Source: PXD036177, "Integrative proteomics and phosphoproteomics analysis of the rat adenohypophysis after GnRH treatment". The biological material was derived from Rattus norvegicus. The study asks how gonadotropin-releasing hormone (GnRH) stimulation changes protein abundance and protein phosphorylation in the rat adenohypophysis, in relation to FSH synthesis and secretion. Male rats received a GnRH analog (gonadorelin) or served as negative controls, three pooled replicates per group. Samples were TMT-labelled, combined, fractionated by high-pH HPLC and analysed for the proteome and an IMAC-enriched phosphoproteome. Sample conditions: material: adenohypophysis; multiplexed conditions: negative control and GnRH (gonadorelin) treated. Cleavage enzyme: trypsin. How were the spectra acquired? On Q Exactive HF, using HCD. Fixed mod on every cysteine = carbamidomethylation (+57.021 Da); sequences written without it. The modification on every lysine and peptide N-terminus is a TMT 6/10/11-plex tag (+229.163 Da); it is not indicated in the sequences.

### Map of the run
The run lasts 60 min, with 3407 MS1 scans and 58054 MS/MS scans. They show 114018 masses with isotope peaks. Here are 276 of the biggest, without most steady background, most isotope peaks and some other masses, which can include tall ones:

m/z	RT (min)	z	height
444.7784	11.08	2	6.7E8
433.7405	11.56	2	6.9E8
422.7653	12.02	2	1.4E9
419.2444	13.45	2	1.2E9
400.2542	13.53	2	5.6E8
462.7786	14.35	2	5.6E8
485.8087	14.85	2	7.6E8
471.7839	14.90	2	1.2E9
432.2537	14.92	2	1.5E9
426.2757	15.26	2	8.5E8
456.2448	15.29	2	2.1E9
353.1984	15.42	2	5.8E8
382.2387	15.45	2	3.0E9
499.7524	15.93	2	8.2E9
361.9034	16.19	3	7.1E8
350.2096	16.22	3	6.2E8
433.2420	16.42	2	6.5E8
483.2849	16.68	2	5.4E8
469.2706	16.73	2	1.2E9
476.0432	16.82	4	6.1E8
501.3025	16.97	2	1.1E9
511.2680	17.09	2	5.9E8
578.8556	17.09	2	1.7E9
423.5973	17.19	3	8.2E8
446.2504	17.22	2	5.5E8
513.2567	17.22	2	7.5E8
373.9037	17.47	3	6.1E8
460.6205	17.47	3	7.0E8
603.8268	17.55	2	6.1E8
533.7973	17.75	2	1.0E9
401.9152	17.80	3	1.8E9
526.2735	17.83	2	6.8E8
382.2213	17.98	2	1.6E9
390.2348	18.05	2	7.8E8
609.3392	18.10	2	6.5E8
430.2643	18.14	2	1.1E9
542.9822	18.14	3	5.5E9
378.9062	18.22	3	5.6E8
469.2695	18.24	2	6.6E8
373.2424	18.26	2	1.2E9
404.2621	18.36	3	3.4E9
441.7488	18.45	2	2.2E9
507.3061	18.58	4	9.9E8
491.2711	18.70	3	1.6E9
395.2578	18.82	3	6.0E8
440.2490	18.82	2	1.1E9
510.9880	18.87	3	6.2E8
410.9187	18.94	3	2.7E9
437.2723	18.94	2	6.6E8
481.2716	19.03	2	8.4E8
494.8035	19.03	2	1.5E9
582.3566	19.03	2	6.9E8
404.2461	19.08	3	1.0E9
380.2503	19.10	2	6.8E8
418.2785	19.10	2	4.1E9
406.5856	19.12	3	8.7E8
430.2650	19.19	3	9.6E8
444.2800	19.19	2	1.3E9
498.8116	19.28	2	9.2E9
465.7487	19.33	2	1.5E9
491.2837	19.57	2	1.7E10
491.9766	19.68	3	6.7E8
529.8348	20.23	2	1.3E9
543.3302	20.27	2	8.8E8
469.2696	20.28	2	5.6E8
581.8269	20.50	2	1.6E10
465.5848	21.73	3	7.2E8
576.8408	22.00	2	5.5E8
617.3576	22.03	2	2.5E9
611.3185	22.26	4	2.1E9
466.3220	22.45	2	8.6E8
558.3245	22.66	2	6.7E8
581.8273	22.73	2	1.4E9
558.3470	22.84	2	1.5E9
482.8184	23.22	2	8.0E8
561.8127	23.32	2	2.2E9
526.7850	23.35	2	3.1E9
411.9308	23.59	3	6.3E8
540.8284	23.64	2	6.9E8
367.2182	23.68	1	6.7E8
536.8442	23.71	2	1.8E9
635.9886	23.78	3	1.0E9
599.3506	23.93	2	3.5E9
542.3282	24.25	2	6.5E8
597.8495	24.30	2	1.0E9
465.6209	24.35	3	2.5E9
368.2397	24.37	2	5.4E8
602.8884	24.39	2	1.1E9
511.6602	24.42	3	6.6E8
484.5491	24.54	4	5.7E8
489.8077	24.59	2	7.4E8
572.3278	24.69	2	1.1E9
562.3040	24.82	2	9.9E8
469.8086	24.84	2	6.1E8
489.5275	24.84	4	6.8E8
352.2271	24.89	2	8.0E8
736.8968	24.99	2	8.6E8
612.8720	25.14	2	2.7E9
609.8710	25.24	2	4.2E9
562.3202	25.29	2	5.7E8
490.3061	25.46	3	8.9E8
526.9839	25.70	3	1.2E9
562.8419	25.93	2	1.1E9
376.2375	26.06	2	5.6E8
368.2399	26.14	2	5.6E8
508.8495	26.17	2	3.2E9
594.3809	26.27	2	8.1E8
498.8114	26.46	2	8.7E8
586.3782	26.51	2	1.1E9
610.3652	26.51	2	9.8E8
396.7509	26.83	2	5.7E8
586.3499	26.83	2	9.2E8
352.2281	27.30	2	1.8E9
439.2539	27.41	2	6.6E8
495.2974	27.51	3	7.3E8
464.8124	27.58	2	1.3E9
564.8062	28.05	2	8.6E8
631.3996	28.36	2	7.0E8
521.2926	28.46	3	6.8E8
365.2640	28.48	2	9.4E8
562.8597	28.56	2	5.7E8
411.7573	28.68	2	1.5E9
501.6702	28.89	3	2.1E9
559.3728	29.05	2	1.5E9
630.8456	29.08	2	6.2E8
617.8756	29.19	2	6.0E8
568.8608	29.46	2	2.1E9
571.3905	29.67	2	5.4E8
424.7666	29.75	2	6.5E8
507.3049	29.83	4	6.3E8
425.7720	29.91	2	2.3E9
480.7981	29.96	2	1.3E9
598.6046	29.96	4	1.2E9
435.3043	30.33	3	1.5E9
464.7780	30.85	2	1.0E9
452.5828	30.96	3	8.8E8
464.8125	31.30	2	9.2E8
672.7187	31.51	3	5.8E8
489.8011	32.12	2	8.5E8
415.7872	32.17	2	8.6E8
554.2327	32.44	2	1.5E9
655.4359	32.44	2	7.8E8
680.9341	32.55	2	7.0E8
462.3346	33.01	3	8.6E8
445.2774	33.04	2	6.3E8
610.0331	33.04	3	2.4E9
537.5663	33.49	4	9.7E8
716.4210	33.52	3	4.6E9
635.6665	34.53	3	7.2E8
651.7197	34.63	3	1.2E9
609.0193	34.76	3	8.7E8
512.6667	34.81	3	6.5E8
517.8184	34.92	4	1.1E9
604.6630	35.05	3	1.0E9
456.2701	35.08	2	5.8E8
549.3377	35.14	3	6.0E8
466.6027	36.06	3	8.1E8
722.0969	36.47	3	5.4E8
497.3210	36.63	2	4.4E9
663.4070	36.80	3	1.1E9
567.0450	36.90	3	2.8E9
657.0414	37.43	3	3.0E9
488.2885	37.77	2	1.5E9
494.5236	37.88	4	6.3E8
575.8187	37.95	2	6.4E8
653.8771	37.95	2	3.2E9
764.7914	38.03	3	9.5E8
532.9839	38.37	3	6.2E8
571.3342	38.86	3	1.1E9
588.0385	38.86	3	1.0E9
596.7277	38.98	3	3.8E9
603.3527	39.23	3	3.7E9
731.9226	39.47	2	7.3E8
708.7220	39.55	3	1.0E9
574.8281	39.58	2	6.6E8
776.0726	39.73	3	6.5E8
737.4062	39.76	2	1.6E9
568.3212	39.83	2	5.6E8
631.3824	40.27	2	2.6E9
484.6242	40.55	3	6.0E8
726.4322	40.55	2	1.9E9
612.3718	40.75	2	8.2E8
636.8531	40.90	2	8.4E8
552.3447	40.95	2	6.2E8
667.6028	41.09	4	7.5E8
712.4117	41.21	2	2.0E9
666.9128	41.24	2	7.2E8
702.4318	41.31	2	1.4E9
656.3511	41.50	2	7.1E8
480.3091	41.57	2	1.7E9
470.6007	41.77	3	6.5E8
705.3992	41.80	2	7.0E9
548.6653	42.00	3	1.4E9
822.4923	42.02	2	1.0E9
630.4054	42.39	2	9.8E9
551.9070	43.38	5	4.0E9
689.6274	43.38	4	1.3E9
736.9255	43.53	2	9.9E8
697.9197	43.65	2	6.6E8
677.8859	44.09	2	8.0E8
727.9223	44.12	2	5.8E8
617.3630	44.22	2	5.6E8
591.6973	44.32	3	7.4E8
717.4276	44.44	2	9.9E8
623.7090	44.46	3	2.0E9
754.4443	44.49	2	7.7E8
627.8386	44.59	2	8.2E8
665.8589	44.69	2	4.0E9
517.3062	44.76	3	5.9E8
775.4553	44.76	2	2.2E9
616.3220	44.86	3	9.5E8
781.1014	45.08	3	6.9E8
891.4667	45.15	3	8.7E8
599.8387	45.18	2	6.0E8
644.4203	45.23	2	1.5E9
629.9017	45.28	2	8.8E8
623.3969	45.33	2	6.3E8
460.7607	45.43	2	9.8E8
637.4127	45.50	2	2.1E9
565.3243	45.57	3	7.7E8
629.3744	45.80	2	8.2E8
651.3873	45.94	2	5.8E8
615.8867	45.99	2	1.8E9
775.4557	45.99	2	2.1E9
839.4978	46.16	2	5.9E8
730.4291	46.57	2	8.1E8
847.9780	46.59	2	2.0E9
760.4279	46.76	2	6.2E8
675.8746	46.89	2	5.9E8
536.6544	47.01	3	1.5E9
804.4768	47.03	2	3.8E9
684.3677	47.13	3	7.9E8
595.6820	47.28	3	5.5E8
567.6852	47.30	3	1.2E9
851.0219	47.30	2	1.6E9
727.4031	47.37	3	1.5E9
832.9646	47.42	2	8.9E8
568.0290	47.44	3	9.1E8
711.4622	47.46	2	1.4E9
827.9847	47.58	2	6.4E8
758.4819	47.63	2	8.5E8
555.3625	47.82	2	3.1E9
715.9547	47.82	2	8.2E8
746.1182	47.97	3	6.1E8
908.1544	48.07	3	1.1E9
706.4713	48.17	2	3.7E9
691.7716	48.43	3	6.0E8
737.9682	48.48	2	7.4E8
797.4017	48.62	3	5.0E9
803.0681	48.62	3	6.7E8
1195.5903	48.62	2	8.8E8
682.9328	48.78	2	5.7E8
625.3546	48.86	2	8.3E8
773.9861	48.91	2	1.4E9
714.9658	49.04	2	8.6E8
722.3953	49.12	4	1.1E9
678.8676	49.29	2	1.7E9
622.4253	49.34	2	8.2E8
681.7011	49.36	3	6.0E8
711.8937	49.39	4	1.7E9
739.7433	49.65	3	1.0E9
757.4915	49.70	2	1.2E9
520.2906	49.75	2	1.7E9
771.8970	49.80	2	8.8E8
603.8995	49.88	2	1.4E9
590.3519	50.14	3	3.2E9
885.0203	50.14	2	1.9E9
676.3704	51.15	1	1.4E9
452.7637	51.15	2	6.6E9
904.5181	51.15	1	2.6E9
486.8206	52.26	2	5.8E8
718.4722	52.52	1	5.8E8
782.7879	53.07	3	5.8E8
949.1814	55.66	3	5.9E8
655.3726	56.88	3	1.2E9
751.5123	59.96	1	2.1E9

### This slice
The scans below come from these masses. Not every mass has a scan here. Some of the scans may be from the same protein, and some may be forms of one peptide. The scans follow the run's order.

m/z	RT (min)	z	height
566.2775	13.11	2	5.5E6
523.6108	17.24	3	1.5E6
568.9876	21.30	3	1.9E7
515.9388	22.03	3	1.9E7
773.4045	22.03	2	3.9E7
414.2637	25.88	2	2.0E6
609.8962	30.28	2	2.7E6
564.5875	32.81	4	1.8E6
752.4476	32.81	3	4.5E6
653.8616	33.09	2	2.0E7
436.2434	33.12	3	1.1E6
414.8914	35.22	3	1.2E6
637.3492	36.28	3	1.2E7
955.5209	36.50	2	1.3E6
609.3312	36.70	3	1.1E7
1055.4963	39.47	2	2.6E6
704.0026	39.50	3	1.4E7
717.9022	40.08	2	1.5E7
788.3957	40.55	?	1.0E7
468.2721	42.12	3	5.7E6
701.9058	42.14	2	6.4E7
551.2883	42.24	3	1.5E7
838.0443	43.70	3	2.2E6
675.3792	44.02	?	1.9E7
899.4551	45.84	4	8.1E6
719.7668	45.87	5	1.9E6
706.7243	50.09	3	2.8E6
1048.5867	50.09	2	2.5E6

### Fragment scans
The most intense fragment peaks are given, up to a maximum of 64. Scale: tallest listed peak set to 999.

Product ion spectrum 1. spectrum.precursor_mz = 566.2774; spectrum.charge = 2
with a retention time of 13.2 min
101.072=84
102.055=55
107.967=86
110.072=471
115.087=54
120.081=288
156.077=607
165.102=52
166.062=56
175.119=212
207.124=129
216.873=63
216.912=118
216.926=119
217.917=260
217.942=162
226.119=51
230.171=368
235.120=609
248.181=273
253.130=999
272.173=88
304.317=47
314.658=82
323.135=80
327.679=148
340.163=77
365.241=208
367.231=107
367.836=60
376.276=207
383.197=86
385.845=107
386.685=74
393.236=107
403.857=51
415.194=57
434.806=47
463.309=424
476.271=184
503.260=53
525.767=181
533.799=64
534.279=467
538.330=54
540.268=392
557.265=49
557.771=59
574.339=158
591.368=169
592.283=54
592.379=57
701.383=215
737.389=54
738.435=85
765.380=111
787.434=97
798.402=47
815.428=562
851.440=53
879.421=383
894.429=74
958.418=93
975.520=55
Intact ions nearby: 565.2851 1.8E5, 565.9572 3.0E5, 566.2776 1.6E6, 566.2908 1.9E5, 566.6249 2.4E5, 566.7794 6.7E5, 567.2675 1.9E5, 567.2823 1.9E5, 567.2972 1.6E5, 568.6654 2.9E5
Ranking:
1. YM[Oxidation]PQNPH, probability 98%
From: Histone-binding protein RBBP7 (Rbbp7, Q71UF4)
Marked peaks:
- imm. Q, 101.07
- imm. H, 110.07
- y1, 156.08
- tag ion, 230.17
- y2-H2O, 235.12
- y2, 253.13
- int(PQN), 340.16
- a1, 365.24
- b1, 393.24
- b2-CH4SO, 476.27
- p-CH4SO(2+), 534.28
- b2, 540.27
- p-H2O(2+), 557.27
- p-NH3(2+), 557.77
- y5, 592.28
- b4-CH4SO, 701.38
- a4, 737.39
- b4, 765.38
- b5-CH4SO, 815.43
- b5, 879.42

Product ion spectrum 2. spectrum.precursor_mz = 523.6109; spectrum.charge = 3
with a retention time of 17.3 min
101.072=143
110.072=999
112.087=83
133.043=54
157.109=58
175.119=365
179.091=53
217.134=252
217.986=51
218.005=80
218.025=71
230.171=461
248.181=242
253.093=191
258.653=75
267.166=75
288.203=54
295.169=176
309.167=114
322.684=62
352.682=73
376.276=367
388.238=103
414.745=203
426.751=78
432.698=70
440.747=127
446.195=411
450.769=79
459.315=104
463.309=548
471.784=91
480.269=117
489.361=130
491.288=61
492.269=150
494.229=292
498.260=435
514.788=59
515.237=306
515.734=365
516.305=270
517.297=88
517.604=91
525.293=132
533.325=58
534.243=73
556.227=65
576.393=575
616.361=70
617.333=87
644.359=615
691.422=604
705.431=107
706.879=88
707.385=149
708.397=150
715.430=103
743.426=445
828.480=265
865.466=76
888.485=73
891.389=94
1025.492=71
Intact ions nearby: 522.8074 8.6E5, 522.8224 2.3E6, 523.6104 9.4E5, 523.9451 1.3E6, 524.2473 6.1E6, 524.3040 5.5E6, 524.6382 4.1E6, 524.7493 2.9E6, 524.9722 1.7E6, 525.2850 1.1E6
Ranking:
1. YSHSCESLK, probability 99%
From: Testis expressed gene 16 (Tex16, A0A8I5ZYP3)
Marked peaks:
- imm. H, 110.07
- imm. C(cam), 133.04
- tag ion, 230.17
- b3(2+), 309.17
- b4(2+), 352.68
- y1, 376.28
- b5(2+), 432.70
- b2, 480.27
- y2, 489.36
- p-H2O(3+), 517.60
- y3, 576.39
- y4, 705.43
- y5, 865.47
Apparently also in the isolation window: SAQQVHDISK/3 at m/z 524.30, with b2 388.24, y2 463.31, b4 644.36, y4 691.42, b5 743.43, y5 828.48

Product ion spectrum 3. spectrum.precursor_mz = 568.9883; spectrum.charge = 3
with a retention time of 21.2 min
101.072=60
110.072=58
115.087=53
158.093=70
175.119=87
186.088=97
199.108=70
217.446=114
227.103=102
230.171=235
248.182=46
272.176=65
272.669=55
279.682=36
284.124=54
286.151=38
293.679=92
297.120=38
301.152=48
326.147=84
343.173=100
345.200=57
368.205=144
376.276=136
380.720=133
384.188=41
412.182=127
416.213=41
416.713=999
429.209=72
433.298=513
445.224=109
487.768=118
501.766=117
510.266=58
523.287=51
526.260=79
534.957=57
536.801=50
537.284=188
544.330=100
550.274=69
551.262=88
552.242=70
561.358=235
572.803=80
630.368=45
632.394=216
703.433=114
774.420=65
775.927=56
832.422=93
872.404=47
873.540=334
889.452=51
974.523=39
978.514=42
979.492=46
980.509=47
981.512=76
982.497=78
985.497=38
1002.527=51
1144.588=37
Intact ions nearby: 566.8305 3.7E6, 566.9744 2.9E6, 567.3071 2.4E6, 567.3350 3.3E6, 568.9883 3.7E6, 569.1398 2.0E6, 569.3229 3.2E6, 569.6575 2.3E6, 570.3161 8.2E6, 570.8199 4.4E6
Ranking:
1. RAEMN[Deamidated]GLAAQGK, probability 98%
From: Fructose-bisphosphate aldolase C (Aldoc, P09117)
Marked peaks:
- imm. Q, 101.07
- int(QG-CO), 158.09
- int(QG), 186.09
- tag ion, 230.17
- y3-NH3(2+), 272.67
- b3(2+), 293.68
- y1, 376.28
- b5(2+), 416.71
- y2, 433.30
- b6(2+), 445.22
- b7(2+), 501.77
- b8(2+), 537.28
- y3-NH3, 544.33
- y3, 561.36
- b9(2+), 572.80
- y4, 632.39
- y5, 703.43
- b5, 832.42
- b6-NH3, 872.40
- y7, 873.54
- b6, 889.45
- b7-NH3, 985.50
- b7, 1002.53
- b9, 1144.59

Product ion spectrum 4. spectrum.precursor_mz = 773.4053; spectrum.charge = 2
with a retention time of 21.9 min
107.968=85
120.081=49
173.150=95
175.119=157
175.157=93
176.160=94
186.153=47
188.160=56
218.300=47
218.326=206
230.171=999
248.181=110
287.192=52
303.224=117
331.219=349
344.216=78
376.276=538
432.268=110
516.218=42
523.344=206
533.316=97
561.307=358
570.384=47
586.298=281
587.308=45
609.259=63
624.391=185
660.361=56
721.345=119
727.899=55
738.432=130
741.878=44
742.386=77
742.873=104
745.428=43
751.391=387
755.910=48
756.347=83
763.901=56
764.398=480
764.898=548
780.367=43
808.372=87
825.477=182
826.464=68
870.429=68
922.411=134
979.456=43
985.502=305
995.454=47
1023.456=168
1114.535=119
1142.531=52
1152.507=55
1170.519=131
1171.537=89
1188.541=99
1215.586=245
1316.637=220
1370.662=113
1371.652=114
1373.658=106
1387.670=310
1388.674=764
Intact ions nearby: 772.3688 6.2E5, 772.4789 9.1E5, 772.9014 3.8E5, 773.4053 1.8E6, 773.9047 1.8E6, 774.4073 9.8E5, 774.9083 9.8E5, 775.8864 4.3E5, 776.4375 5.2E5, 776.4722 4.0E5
Ranking:
1. TTECSNTFK, probability 99%
From: WD40 repeat-containing protein SMU1 (Smu1, Q99M63)
Marked peaks:
- imm. F, 120.08
- tag ion, 230.17
- a1, 303.22
- b1, 331.22
- y1, 376.28
- b2, 432.27
- y2, 523.34
- a3, 533.32
- b3, 561.31
- y3, 624.39
- b4, 721.35
- y4, 738.43
- p-H2O(2+), 764.40
- p-NH3(2+), 764.90
- b5, 808.37
- y5, 825.48
- b6, 922.41
- y6, 985.50
- b7, 1023.46
- y7, 1114.54
- a8, 1142.53
- b8-H2O, 1152.51
- b8, 1170.52
- y8, 1215.59

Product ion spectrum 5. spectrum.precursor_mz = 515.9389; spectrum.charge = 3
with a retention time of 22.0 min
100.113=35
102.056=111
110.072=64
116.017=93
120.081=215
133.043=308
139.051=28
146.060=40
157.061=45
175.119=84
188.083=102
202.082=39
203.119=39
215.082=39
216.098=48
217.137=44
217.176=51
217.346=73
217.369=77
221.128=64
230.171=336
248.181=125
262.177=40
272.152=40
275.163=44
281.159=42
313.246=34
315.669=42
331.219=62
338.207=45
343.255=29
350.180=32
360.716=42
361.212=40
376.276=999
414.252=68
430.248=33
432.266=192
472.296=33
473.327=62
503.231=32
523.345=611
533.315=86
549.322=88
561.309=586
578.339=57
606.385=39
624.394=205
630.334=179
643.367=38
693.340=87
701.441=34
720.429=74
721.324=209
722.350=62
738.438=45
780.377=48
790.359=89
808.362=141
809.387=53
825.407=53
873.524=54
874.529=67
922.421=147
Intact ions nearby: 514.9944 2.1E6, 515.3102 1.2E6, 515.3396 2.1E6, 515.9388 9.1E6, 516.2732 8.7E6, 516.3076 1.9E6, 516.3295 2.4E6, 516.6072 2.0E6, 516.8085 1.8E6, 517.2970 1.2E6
Same neutral mass as scan 4, in a different charge state and at about the same time. The peaks in common include scan 4's b1, b2, b3, b6, y1, y2, y3 and y4.
Ranking:
1. TTECSNTFK, probability 99%
From: WD40 repeat-containing protein SMU1 (Smu1, Q99M63)
Marked peaks:
- imm. E, 102.06
- imm. F, 120.08
- imm. C(cam), 133.04
- int(SN), 202.08
- int(NT), 216.10
- tag ion, 230.17
- y2(2+), 262.18
- b1, 331.22
- y4-H2O(2+), 360.72
- y4-NH3(2+), 361.21
- y1, 376.28
- b2-H2O, 414.25
- b2, 432.27
- y2, 523.35
- a3, 533.32
- b3, 561.31
- y3-H2O, 606.39
- y3, 624.39
- y4-H2O, 720.43
- y4, 738.44
- b5-H2O, 790.36
- b6, 922.42

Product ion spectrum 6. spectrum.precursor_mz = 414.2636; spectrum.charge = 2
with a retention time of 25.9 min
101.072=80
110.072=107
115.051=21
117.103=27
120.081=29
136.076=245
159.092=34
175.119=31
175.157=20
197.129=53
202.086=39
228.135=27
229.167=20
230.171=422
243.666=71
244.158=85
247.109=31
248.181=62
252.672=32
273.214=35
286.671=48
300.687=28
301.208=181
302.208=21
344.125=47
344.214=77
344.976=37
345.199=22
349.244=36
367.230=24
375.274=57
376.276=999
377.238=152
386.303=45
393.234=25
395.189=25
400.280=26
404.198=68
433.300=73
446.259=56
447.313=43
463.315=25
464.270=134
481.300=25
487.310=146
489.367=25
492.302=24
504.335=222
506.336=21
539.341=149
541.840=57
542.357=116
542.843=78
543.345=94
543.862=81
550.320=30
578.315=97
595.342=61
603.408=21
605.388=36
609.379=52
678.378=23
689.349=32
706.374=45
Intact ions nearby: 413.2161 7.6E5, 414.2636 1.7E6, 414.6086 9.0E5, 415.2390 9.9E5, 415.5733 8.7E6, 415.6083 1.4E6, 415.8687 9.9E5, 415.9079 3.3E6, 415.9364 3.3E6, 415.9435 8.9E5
Ranking: no reliable match

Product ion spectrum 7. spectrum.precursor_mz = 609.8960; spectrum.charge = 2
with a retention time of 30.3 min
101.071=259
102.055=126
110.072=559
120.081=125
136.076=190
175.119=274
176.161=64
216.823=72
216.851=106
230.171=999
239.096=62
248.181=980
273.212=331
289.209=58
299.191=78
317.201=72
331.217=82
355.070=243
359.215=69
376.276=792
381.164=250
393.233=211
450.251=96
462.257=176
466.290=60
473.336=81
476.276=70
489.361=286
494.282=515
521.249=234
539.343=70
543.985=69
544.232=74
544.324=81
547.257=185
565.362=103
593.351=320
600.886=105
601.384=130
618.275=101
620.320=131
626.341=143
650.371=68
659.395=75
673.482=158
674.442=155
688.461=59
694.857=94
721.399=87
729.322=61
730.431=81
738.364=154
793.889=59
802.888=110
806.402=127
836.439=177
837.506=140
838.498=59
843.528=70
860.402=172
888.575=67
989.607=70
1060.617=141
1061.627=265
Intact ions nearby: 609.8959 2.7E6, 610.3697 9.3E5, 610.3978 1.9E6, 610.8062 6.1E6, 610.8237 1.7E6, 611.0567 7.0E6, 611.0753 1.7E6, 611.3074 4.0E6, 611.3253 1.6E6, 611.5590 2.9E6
Ranking:
1. TSIQAIK, probability 45%
2. TTIANLK, probability 45%
From: Apolipoprotein L 7a like 1 (Apol7al1, A0A0G2JXY3), if the peptide is right
Marked peaks, taking the likeliest candidate:
- imm. Q, 101.07
- tag ion, 230.17
- b1, 331.22
- y1, 376.28
- y2, 489.36
- p-H2O(2+), 600.89
- p-NH3(2+), 601.38
- b4, 659.40
- y4, 688.46
- b5, 730.43
- y6, 888.58

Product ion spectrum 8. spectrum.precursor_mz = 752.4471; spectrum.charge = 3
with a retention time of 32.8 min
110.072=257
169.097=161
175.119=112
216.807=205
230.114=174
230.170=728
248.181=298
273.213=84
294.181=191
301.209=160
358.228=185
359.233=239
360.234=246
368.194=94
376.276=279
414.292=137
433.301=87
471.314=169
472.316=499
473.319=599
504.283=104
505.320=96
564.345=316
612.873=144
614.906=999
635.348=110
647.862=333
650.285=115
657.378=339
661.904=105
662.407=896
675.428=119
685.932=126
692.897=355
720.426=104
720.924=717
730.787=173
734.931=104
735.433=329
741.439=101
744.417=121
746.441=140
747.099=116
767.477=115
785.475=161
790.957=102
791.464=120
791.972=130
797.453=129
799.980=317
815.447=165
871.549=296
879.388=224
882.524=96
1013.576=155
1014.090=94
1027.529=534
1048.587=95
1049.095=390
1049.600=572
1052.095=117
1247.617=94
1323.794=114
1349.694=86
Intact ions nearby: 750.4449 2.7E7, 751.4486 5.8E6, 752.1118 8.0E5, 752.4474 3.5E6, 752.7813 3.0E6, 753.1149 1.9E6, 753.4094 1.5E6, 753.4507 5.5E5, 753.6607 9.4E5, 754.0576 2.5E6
Ranking:
1. ALQDSAPDKPVAVEK, probability 99%
From: Euchromatic histone lysine methyltransferase 1 (Ehmt1, A0A8I6AB09)
Marked peaks:
- tag ion, 230.17
- a1, 273.21
- y3-NH3(2+), 294.18
- b1, 301.21
- y1, 376.28
- b2, 414.29
- y2, 505.32
- y7(2+), 614.91
- b4, 657.38
- y4, 675.43
- b9(2+), 692.90
- b5, 744.42
- p-H2O(3+), 746.44
- b11(2+), 790.96
- y11-NH3(2+), 791.46
- y11-NH3(2+) isotope, 791.97
- y11(2+), 799.98
- b6, 815.45
- y6, 871.55
- b8, 1027.53

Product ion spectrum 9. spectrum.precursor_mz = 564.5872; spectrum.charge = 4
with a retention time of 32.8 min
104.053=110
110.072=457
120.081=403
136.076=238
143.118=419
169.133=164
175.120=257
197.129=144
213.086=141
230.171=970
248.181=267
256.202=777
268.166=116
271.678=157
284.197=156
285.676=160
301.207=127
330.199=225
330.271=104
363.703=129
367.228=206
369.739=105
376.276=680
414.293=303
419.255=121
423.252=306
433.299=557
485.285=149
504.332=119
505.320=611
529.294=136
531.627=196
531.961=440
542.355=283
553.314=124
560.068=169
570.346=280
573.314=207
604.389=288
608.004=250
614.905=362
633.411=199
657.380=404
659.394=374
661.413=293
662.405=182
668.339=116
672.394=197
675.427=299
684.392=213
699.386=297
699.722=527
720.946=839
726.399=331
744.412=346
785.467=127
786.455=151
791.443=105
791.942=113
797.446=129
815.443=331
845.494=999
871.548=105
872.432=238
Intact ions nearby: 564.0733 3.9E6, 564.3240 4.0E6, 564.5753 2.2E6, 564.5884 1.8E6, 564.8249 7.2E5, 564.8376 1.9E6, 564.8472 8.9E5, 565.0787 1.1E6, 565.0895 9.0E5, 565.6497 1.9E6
Same neutral mass as scan 8, in a different charge state and at about the same time. The peaks in common include that scan's b4, b5, b6, y1, y2, y4, y6 and y7(2+).
Ranking:
1. ALQDSAPDKPVAVEK, probability 99%
From: Euchromatic histone lysine methyltransferase 1 (Ehmt1, A0A8I6AB09)
Marked peaks:
- tag ion, 230.17
- int(PVA), 268.17
- b1, 301.21
- y1, 376.28
- b2, 414.29
- y2, 505.32
- b3, 542.36
- int(PDK), 570.35
- y3, 604.39
- y7(2+), 614.91
- b4, 657.38
- y4, 675.43
- y9(2+), 720.95
- b5-H2O, 726.40
- b5, 744.41
- b6-H2O, 797.45
- b6, 815.44
- y6, 871.55

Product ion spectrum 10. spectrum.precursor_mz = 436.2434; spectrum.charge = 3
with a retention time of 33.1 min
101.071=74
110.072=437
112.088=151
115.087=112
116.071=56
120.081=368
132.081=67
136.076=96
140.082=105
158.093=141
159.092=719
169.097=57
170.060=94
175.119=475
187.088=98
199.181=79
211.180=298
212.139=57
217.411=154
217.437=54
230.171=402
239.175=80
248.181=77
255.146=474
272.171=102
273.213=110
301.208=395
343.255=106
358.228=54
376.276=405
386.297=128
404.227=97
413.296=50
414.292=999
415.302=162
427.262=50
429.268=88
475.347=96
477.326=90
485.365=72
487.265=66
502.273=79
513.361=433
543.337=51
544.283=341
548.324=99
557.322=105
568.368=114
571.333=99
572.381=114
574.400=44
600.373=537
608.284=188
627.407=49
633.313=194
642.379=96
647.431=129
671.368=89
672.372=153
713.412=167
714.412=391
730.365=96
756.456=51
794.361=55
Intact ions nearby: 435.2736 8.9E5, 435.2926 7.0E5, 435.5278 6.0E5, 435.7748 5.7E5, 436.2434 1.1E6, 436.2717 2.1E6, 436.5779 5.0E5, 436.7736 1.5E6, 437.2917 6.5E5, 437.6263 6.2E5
Ranking:
1. AIVWGM[Oxidation]QTR, probability 99%
From: ATP-citrate synthase (Acly, P16638)
Marked peaks:
- imm. Q, 101.07
- imm. R-NH3, 112.09
- y1-NH3, 158.09
- imm. W, 159.09
- y1, 175.12
- tag ion, 230.17
- a1, 273.21
- b1, 301.21
- a2, 386.30
- y3, 404.23
- b2, 414.29
- a3, 485.37
- y4-CH4SO, 487.27
- b3, 513.36
- y5-CH4SO, 544.28
- y5, 608.28
- y6-CH4SO, 730.37
- b5, 756.46
- y6, 794.36

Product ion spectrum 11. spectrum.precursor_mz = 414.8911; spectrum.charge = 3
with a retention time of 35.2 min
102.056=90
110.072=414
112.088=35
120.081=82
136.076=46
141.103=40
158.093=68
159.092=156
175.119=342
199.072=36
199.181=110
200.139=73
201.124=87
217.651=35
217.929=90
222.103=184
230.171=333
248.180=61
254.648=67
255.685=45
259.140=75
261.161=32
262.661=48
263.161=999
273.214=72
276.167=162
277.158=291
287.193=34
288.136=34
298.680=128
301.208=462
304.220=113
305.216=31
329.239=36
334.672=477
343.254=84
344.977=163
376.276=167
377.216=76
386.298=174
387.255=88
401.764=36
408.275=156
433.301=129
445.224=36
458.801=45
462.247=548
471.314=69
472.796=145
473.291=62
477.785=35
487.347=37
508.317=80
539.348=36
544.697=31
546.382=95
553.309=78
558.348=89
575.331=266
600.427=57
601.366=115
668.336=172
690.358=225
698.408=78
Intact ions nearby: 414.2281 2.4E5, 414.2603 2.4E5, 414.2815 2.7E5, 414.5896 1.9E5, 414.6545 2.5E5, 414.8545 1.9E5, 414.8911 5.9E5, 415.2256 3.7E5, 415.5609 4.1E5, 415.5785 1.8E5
Ranking:
1. WHDIWTR, probability 99%
From: Nuclear envelope integral membrane protein 1 (Nemp1, M0R7R7)
Marked peaks:
- imm. H, 110.07
- imm. R-NH3, 112.09
- y1-NH3, 158.09
- imm. W, 159.09
- y1, 175.12
- tag ion, 230.17
- y2-NH3, 259.14
- y2, 276.17
- b2(2+), 277.16
- b3(2+), 334.67
- y3-NH3, 445.22
- y3, 462.25
- b2, 553.31
- y4, 575.33
- b3, 668.34
- y5, 690.36

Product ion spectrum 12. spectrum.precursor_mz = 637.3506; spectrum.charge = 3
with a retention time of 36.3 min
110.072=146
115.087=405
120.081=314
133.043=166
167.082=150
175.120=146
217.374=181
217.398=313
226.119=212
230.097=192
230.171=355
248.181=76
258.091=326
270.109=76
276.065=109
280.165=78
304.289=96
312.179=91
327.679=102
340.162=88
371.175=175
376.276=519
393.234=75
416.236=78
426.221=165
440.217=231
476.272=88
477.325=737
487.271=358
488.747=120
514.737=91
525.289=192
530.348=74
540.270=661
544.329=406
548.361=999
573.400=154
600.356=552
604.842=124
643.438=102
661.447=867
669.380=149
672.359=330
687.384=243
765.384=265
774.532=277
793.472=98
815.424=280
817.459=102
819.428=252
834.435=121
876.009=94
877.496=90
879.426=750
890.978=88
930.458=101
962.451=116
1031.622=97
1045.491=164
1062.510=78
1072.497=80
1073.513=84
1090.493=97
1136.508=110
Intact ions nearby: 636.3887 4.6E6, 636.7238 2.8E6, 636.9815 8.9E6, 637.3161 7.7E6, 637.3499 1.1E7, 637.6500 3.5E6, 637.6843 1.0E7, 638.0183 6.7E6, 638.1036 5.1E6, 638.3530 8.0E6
Ranking:
1. YM[Oxidation]PQNPCIIATK, probability 99%
From: a variant or close relative of Histone-binding protein RBBP7 (Rbbp7, Q71UF4)
Marked peaks:
- imm. C(cam), 133.04
- tag ion, 230.17
- int(PQN), 340.16
- int(PCI), 371.18
- y1, 376.28
- b1, 393.23
- b2-CH4SO, 476.27
- y2, 477.33
- y3-H2O, 530.35
- b2, 540.27
- y3, 548.36
- y4-H2O, 643.44
- y4, 661.45
- b4, 765.38
- y5, 774.53
- b5-CH4SO, 815.42
- b5, 879.43
- y7, 1031.62
- b7, 1136.51

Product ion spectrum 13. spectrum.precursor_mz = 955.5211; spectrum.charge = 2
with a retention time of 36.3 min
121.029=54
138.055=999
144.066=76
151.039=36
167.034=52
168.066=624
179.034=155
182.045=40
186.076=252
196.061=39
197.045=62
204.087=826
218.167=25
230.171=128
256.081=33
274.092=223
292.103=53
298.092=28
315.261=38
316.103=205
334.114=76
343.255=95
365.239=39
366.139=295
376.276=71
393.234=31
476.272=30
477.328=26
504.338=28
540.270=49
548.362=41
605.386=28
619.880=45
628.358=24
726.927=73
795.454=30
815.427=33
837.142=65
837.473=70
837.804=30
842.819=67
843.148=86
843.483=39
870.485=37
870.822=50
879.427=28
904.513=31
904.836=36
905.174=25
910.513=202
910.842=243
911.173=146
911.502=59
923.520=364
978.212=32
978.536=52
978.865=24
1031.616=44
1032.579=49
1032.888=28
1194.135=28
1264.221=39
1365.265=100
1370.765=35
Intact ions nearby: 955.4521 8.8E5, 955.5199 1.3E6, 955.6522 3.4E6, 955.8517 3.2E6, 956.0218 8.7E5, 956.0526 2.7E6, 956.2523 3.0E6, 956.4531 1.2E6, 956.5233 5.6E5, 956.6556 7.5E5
The same neutral mass as scan 12, at another charge and at about the same time. Shared peaks include scan 12's b1, b2, b5, y1, y2, y3 and y7.
Ranking:
1. YM[Oxidation]PQNPCIIATK, probability 90%
From: a variant or close relative of Histone-binding protein RBBP7 (Rbbp7, Q71UF4)
Marked peaks:
- tag ion, 230.17
- a1, 365.24
- y1, 376.28
- b1, 393.23
- b2-CH4SO, 476.27
- y2, 477.33
- b2, 540.27
- y3, 548.36
- y9-H2O(2+), 628.36
- b5-CH4SO, 815.43
- b5, 879.43
- p-CH4SO(2+), 923.52
- y7, 1031.62
- y10, 1370.77

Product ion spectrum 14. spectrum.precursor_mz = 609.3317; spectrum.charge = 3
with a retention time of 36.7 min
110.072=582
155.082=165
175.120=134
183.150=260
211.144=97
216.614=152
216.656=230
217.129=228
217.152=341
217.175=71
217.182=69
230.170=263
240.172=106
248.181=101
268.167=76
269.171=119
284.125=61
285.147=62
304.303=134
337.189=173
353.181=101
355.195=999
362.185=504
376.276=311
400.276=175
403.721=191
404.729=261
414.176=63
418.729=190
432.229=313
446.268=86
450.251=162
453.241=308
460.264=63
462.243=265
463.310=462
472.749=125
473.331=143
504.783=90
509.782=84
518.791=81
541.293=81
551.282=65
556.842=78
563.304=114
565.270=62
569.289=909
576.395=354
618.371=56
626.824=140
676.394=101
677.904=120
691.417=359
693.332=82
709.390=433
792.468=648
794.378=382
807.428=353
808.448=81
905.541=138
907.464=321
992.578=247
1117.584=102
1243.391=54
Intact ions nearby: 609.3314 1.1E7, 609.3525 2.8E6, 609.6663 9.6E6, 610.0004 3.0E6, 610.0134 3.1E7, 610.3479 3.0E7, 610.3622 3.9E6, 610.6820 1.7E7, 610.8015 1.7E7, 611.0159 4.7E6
Ranking:
1. GLHGDPLLTQDFQR, probability 99%
From: DDB1- and CUL4-associated factor 5 (Dcaf5, A6HCI8)
Marked peaks:
- imm. H, 110.07
- y1, 175.12
- tag ion, 230.17
- b3(2+), 269.17
- b5(2+), 355.20
- b2, 400.28
- b6(2+), 403.72
- y3, 450.25
- b7(2+), 460.26
- y4, 565.27
- y5, 693.33
- b5, 709.39
- y6, 794.38
- y7, 907.46
Apparently also in the isolation window: SDHPGISITDLSK/3 at m/z 610.01, with y1 376.28, b2 432.23, y2 463.31, b3 569.29, y3 576.40, y4 691.42, y5 792.47, y7 992.58

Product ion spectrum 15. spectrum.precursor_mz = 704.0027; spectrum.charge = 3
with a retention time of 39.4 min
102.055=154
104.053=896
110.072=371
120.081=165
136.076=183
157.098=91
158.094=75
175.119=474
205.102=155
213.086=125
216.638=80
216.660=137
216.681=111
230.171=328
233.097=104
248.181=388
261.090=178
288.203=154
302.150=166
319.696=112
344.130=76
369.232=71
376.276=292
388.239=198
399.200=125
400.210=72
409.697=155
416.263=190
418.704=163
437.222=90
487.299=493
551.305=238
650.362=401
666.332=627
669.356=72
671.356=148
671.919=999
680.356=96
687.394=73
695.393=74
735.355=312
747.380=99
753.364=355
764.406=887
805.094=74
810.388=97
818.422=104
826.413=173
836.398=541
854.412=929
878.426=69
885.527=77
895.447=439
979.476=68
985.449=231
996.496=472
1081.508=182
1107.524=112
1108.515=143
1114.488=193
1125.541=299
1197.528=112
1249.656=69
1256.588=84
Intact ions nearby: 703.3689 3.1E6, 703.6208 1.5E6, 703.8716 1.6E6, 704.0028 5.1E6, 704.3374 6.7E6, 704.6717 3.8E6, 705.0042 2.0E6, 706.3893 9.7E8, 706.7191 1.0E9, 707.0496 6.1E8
Ranking:
1. SAYDSTMETMNYAQIR, probability 99%
From: ATP-citrate synthase (Acly, P16638)
Marked peaks:
- imm. E, 102.06
- imm. M, 104.05
- imm. Y, 136.08
- y1-NH3, 158.09
- y1, 175.12
- int(TM-CO), 205.10
- tag ion, 230.17
- int(TM), 233.10
- int(ME), 261.09
- y2, 288.20
- b2, 388.24
- y3, 416.26
- y4, 487.30
- b3, 551.31
- y5, 650.36
- b4, 666.33
- b5-H2O, 735.36
- y6-NH3, 747.38
- b5, 753.36
- y6, 764.41
- a6, 826.41
- b6-H2O, 836.40
- b6, 854.41
- y7-NH3, 878.43
- y7, 895.45
- y8-NH3, 979.48
- b7, 985.45
- y8, 996.50
- y9-H2O, 1107.52
- y9-NH3, 1108.52
- b8, 1114.49
- y9, 1125.54
- b9-H2O, 1197.53
- y10, 1256.59

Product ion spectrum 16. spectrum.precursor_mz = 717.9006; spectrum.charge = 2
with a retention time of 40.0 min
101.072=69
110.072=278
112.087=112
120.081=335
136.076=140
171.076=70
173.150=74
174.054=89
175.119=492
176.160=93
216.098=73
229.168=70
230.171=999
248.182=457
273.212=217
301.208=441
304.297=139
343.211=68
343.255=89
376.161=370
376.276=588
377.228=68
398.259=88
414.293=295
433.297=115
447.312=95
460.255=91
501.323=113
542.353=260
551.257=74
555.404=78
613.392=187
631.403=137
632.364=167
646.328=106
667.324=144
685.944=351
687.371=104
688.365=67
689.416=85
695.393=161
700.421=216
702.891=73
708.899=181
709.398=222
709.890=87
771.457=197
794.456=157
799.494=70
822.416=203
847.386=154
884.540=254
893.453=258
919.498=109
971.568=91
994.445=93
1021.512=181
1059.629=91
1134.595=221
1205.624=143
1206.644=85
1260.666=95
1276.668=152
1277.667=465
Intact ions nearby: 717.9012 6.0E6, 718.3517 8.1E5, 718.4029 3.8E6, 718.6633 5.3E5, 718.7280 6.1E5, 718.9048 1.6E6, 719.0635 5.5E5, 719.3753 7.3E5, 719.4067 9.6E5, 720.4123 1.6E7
Ranking:
1. ALQASALSAW[Dioxidation]R, probability 90%
From: Fructose-bisphosphate aldolase C (Aldoc, P09117)
Marked peaks:
- imm. Q, 101.07
- imm. R-NH3, 112.09
- y1, 175.12
- tag ion, 230.17
- a1, 273.21
- b1, 301.21
- y2-NH3, 376.16
- b2, 414.29
- b3, 542.35
- y4, 551.26
- b4, 613.39
- y5-H2O, 646.33
- b5, 700.42
- p-H2O(2+), 708.90
- p-NH3(2+), 709.40
- b6, 771.46
- y7, 822.42
- b7, 884.54
- y8, 893.45
- b8, 971.57
- y9, 1021.51
- y10, 1134.60
- b10, 1260.67

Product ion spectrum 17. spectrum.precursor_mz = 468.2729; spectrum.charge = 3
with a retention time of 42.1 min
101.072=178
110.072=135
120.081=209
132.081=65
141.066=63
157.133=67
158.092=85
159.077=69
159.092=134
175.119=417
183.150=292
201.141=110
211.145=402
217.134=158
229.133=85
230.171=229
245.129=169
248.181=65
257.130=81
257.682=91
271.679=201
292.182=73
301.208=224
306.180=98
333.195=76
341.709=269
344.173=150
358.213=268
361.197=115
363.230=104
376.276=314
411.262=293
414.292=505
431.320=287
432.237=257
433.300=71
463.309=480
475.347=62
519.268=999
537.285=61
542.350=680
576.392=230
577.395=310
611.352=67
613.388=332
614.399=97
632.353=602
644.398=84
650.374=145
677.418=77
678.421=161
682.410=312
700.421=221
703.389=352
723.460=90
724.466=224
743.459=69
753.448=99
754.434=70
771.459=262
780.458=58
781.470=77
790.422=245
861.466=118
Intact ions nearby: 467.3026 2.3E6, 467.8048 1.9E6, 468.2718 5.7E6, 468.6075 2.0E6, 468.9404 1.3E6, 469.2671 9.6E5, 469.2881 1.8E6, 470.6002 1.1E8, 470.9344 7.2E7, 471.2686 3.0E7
Against scan 16, this peptide measures about 31.99 Da lighter. Shared peaks include that scan's b1, b2, b3, b4, b5, b6 and y1. Shifted by that mass: that scan's y4 to 519.27, y7 to 790.42, y8 to 861.47.
Ranking:
1. ALQASALSAWR, probability 99%
From: Fructose-bisphosphate aldolase C (Aldoc, P09117)
Marked peaks:
- imm. Q, 101.07
- int(AS-H2O), 141.07
- y1-NH3, 158.09
- int(AS), 159.08
- imm. W, 159.09
- y1, 175.12
- tag ion, 230.17
- b1, 301.21
- y2-NH3, 344.17
- y2, 361.20
- b2, 414.29
- y3, 432.24
- y4, 519.27
- b3, 542.35
- b4, 613.39
- y5, 632.35
- b5-H2O, 682.41
- b5, 700.42
- y6, 703.39
- a6, 743.46
- b6-H2O, 753.45
- b6-NH3, 754.43
- b6, 771.46
- y7, 790.42
- y8, 861.47

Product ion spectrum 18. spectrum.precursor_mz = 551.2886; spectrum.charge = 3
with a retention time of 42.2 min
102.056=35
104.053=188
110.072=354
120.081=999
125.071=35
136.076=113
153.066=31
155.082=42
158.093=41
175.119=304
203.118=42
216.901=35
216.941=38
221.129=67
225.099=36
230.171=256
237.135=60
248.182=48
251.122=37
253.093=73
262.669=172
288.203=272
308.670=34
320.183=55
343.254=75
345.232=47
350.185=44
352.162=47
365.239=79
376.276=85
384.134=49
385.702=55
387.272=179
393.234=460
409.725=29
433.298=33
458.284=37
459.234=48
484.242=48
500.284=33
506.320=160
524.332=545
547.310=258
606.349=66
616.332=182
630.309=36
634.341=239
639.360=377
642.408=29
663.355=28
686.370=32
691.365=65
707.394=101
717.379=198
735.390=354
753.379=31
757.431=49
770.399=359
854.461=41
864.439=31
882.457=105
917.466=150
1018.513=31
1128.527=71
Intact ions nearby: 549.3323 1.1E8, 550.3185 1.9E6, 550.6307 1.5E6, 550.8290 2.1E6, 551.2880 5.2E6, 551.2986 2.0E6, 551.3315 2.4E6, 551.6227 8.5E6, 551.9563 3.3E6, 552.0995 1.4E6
Ranking:
1. YPGSTFMDHVLR, probability 99%
From: ATP-citrate synthase (Acly, P16638)
Marked peaks:
- imm. M, 104.05
- imm. H, 110.07
- imm. F, 120.08
- imm. Y, 136.08
- int(PG), 155.08
- y1-NH3, 158.09
- y1, 175.12
- int(DH-CO), 225.10
- tag ion, 230.17
- int(HV), 237.14
- int(DH), 253.09
- y4(2+), 262.67
- y2, 288.20
- y5(2+), 320.18
- int(DHV), 352.16
- a1, 365.24
- int(MDH), 384.13
- y6(2+), 385.70
- y3, 387.27
- b1, 393.23
- y7(2+), 459.23
- y4-H2O, 506.32
- y4, 524.33
- b3, 547.31
- a4, 606.35
- b4-H2O, 616.33
- y11(2+), 630.31
- b4, 634.34
- y5, 639.36
- a5, 707.39
- b5-H2O, 717.38
- b5, 735.39
- y6-NH3, 753.38
- y6, 770.40
- a6, 854.46
- b6-H2O, 864.44
- b6, 882.46
- y7, 917.47
- y8, 1018.51
- b8, 1128.53

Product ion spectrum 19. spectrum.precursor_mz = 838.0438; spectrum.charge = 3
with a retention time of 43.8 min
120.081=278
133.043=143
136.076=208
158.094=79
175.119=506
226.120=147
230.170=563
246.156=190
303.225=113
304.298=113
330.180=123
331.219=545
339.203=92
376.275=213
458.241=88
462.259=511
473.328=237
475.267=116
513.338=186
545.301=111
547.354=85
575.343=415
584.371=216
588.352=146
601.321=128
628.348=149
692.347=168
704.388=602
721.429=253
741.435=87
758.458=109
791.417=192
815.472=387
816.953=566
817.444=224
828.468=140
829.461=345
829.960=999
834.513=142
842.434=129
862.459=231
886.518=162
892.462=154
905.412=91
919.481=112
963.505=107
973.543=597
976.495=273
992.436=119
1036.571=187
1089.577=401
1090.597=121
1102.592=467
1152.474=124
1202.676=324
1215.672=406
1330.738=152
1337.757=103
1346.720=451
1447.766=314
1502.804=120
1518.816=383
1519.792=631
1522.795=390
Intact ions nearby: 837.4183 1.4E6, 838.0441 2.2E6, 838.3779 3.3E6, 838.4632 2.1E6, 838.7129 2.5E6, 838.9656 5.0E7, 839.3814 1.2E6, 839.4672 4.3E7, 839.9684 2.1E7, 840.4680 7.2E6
Ranking:
1. NQESCGSCYSFASLGM[Oxidation]LEAR, probability 90%
From: Dipeptidyl peptidase 1 (Ctsc, P80067)
Marked peaks:
- imm. F, 120.08
- imm. C(cam), 133.04
- imm. Y, 136.08
- y1-NH3, 158.09
- y1, 175.12
- tag ion, 230.17
- y2, 246.16
- b3, 601.32
- y6-CH4SO, 628.35
- y6, 692.35
- y7-CH4SO, 741.44
- y8-CH4SO, 828.47
- y8, 892.46
- b6, 905.41
- y9, 963.51
- b7, 992.44
- b8, 1152.47
Apparently also in the isolation window: TMLESAGGLIQTAR/2 at m/z 838.97, with y4 475.27, y5 588.35, b4 704.39, y7 758.46, b6 862.46, y9 886.52, b7 919.48, y11 1102.59, b10 1202.68, b11 1330.74, y13 1346.72

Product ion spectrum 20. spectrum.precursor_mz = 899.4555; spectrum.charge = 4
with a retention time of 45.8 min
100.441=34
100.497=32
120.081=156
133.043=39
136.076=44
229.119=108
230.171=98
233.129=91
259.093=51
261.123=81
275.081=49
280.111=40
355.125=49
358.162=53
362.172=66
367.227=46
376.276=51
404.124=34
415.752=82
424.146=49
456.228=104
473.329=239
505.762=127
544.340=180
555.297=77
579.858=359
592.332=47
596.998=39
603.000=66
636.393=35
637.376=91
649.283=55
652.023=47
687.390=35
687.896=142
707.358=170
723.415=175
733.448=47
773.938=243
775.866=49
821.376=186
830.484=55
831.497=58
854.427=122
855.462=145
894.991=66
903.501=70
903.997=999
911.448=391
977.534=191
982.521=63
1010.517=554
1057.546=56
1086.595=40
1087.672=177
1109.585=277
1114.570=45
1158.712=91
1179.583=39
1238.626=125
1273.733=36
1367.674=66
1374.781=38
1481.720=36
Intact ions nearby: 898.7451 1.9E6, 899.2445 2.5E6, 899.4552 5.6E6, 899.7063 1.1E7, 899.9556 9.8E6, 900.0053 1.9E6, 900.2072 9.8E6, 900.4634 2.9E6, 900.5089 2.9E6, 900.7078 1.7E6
Ranking:
1. YAQDFGVVEENCFPYTATDAPCKPK, probability 99%
From: Dipeptidyl peptidase 1 (Ctsc, P80067)
Marked peaks:
- imm. F, 120.08
- imm. C(cam), 133.04
- imm. Y, 136.08
- int(VE), 229.12
- tag ion, 230.17
- int(PY-CO), 233.13
- int(EE), 259.09
- int(PY), 261.12
- int(NC), 275.08
- int(VEE), 358.16
- int(PYT), 362.17
- y1, 376.28
- int(ENC), 404.12
- y2, 473.33
- y5(2+), 544.34
- y6(2+), 579.86
- b3, 592.33
- y12(3+), 603.00
- y7(2+), 637.38
- int(PYTATD), 649.28
- y13(3+), 652.02
- y8(2+), 687.90
- b4, 707.36
- y9(2+), 723.42
- y10(2+), 773.94
- b5, 854.43
- y11(2+), 855.46
- y12-H2O(2+), 894.99
- y12(2+), 904.00
- b6, 911.45
- y13(2+), 977.53
- a7, 982.52
- b7, 1010.52
- y14(2+), 1057.55
- y5, 1087.67
- b8, 1109.59
- y15(2+), 1114.57
- y6, 1158.71
- b9, 1238.63
- y7, 1273.73
- b10, 1367.67
- y8, 1374.78
- b11, 1481.72

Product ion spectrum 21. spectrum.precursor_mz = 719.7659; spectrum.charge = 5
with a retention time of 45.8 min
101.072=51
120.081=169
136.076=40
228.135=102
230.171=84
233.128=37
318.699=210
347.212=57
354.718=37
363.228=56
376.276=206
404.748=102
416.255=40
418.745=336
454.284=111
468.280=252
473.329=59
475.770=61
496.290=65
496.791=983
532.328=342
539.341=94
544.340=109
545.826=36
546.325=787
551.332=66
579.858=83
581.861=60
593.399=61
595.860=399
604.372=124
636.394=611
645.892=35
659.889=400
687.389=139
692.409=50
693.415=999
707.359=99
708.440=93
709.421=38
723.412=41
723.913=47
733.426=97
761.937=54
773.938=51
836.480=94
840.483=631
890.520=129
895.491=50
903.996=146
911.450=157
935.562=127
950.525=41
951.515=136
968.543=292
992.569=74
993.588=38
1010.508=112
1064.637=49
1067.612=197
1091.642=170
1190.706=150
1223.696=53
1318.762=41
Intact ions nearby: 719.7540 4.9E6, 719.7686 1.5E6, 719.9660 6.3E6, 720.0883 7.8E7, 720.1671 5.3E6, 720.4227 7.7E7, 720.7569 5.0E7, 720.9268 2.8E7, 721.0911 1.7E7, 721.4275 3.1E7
The same neutral mass as scan 20, at another charge and at about the same time. The peaks in common include that scan's b7, y1, y2, y5(2+), y6(2+), y9(2+), y10(2+) and y12(2+).
Ranking:
1. YAQDFGVVEENCFPYTATDAPCKPK, probability 90%
From: Dipeptidyl peptidase 1 (Ctsc, P80067)
Marked peaks:
- imm. Q, 101.07
- imm. F, 120.08
- imm. Y, 136.08
- tag ion, 230.17
- y5(3+), 363.23
- y1, 376.28
- y2, 473.33
- y5(2+), 544.34
- y6(2+), 579.86
- b4, 707.36
- y9(2+), 723.41
- y9(2+) isotope, 723.91
- y10(2+), 773.94
- y12-NH3(2+), 895.49
- y12(2+), 904.00
- b6, 911.45
- b7, 1010.51
Apparently also in the isolation window: LLHDQVGVVQFGPYK/3 at m/z 720.09, with y2 539.34, b3 593.40, y3 636.39, y4 693.42, b5 836.48, y5 840.48, y6 968.54, b7 992.57, y7 1067.61, b8 1091.64, b9 1190.71, y9 1223.70, b10 1318.76

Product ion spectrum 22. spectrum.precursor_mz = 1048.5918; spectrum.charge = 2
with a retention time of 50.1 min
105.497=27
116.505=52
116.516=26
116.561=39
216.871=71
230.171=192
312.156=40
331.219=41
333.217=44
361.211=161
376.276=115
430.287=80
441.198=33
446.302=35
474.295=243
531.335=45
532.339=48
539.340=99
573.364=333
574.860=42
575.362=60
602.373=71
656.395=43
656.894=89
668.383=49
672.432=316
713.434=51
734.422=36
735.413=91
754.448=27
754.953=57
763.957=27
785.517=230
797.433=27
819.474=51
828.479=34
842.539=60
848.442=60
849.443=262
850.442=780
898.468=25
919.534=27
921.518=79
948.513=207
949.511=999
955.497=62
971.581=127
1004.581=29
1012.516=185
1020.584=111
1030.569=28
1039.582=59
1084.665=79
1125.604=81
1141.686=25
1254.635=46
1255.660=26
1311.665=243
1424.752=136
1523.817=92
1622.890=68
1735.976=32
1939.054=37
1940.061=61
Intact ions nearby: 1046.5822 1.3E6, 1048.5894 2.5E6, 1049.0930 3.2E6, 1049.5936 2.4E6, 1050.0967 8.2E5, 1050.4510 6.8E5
Ranking:
1. MIVVLGEIGGTEEYK, probability 99%
From: ATP-citrate synthase (Acly, P16638)
Marked peaks:
- tag ion, 230.17
- a1, 333.22
- b1, 361.21
- y1, 376.28
- a2, 446.30
- b2, 474.30
- y2, 539.34
- b3, 573.36
- y3, 668.38
- b4, 672.43
- b5, 785.52
- y4, 797.43
- b6, 842.54
- y5, 898.47
- y6, 955.50
- b7, 971.58
- y7, 1012.52
- p-H2O(2+), 1039.58
- b8, 1084.67
- y8, 1125.60
- b9, 1141.69
- y9, 1254.64
- y10, 1311.67
- y11, 1424.75
- y12, 1523.82
- y13, 1622.89
- y14, 1735.98

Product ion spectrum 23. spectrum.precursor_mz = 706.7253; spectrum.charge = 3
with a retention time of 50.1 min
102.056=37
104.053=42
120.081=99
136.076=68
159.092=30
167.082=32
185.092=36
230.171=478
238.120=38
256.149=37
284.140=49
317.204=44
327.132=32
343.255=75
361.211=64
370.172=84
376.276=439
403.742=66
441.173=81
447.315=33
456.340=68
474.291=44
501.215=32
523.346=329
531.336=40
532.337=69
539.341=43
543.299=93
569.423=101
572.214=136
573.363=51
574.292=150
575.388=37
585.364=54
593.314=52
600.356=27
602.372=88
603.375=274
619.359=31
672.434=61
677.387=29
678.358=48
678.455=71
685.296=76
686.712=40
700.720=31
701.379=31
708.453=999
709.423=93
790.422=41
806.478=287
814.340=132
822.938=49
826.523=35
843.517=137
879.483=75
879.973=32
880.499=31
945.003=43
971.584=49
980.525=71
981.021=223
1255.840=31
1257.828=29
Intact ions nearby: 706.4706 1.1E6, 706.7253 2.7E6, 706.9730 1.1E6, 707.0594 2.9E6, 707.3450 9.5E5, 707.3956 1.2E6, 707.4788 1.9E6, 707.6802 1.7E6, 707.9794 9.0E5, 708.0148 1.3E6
Against scan 22, this peptide measures about 21.99 Da heavier. The peaks in common include that scan's b1, b2, b3, b4, b7, y1 and y2.
Ranking:
1. MIVVLGEIGGTEEYK, carrying a sodium ion in place of a proton (+21.982 Da) at an undetermined site, probability 90%
From: ATP-citrate synthase (Acly, P16638)
Marked peaks:
- imm. E, 102.06
- imm. M, 104.05
- imm. Y, 136.08
- tag ion, 230.17
- b1, 361.21
- y1, 376.28
- b2, 474.29
- y2, 539.34
- b3, 573.36
- y8(2+), 574.29
- b4, 672.43
- p-H2O(3+), 700.72
- y13(2+), 822.94
- y14(2+), 879.48
- b7, 971.58

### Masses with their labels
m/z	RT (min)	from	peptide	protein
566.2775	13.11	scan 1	YM[Oxidation]PQNPH	Rbbp7
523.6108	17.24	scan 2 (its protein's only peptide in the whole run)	YSHSCESLK	Tex16 (rests on one peptide)
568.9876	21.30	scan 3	RAEMN[Deamidated]GLAAQGK	Aldoc
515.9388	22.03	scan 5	TTECSNTFK	Smu1
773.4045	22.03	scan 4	TTECSNTFK	Smu1
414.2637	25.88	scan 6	unknown	-
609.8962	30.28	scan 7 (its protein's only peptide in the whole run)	TSIQAIK (only a guess)	Apol7al1, if the peptide is right (rests on one peptide)
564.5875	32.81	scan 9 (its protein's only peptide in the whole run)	ALQDSAPDKPVAVEK	Ehmt1 (rests on one peptide)
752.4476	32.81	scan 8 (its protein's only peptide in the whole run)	ALQDSAPDKPVAVEK	Ehmt1 (rests on one peptide)
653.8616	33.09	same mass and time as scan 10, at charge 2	AIVWGM[Oxidation]QTR	Acly
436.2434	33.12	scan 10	AIVWGM[Oxidation]QTR	Acly
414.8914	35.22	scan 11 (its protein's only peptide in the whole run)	WHDIWTR	Nemp1 (rests on one peptide)
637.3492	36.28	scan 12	YM[Oxidation]PQNPCIIATK	a variant or close relative of Rbbp7
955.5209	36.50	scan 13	YM[Oxidation]PQNPCIIATK	a variant or close relative of Rbbp7
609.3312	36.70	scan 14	GLHGDPLLTQDFQR	Dcaf5
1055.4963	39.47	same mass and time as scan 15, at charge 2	SAYDSTMETMNYAQIR	Acly
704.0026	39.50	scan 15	SAYDSTMETMNYAQIR	Acly
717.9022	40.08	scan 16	ALQASALSAW[Dioxidation]R	Aldoc
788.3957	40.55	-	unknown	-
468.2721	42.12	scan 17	ALQASALSAWR	Aldoc
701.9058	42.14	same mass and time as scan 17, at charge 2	ALQASALSAWR	Aldoc
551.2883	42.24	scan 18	YPGSTFMDHVLR	Acly
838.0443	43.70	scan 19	NQESCGSCYSFASLGM[Oxidation]LEAR	Ctsc
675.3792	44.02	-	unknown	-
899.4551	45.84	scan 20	YAQDFGVVEENCFPYTATDAPCKPK	Ctsc
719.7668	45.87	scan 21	YAQDFGVVEENCFPYTATDAPCKPK	Ctsc
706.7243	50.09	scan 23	MIVVLGEIGGTEEYK plus a sodium ion in place of a proton (+21.982 Da), site not determined	Acly
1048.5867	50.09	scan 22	MIVVLGEIGGTEEYK	Acly

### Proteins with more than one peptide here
- Scans 1, 12 and 13: 2 peptides of Histone-binding protein RBBP7 (Rbbp7, Q71UF4) or of its close relatives.
- Scans 3, 16 and 17: 2 peptides of Fructose-bisphosphate aldolase C (Aldoc, P09117). These scans cover residues 305-315 and 331-342 of its 363 residues.
- Scans 10, 15, 18, 22 and 23: 4 peptides of ATP-citrate synthase (Acly, P16638). These scans cover residues 498-506, 576-591, 691-702 and 711-725 of its 1100 residues.
- Scans 19, 20 and 21: 2 peptides of Dipeptidyl peptidase 1 (Ctsc, P80067). These scans cover residues 250-269 and 309-333 of its 462 residues.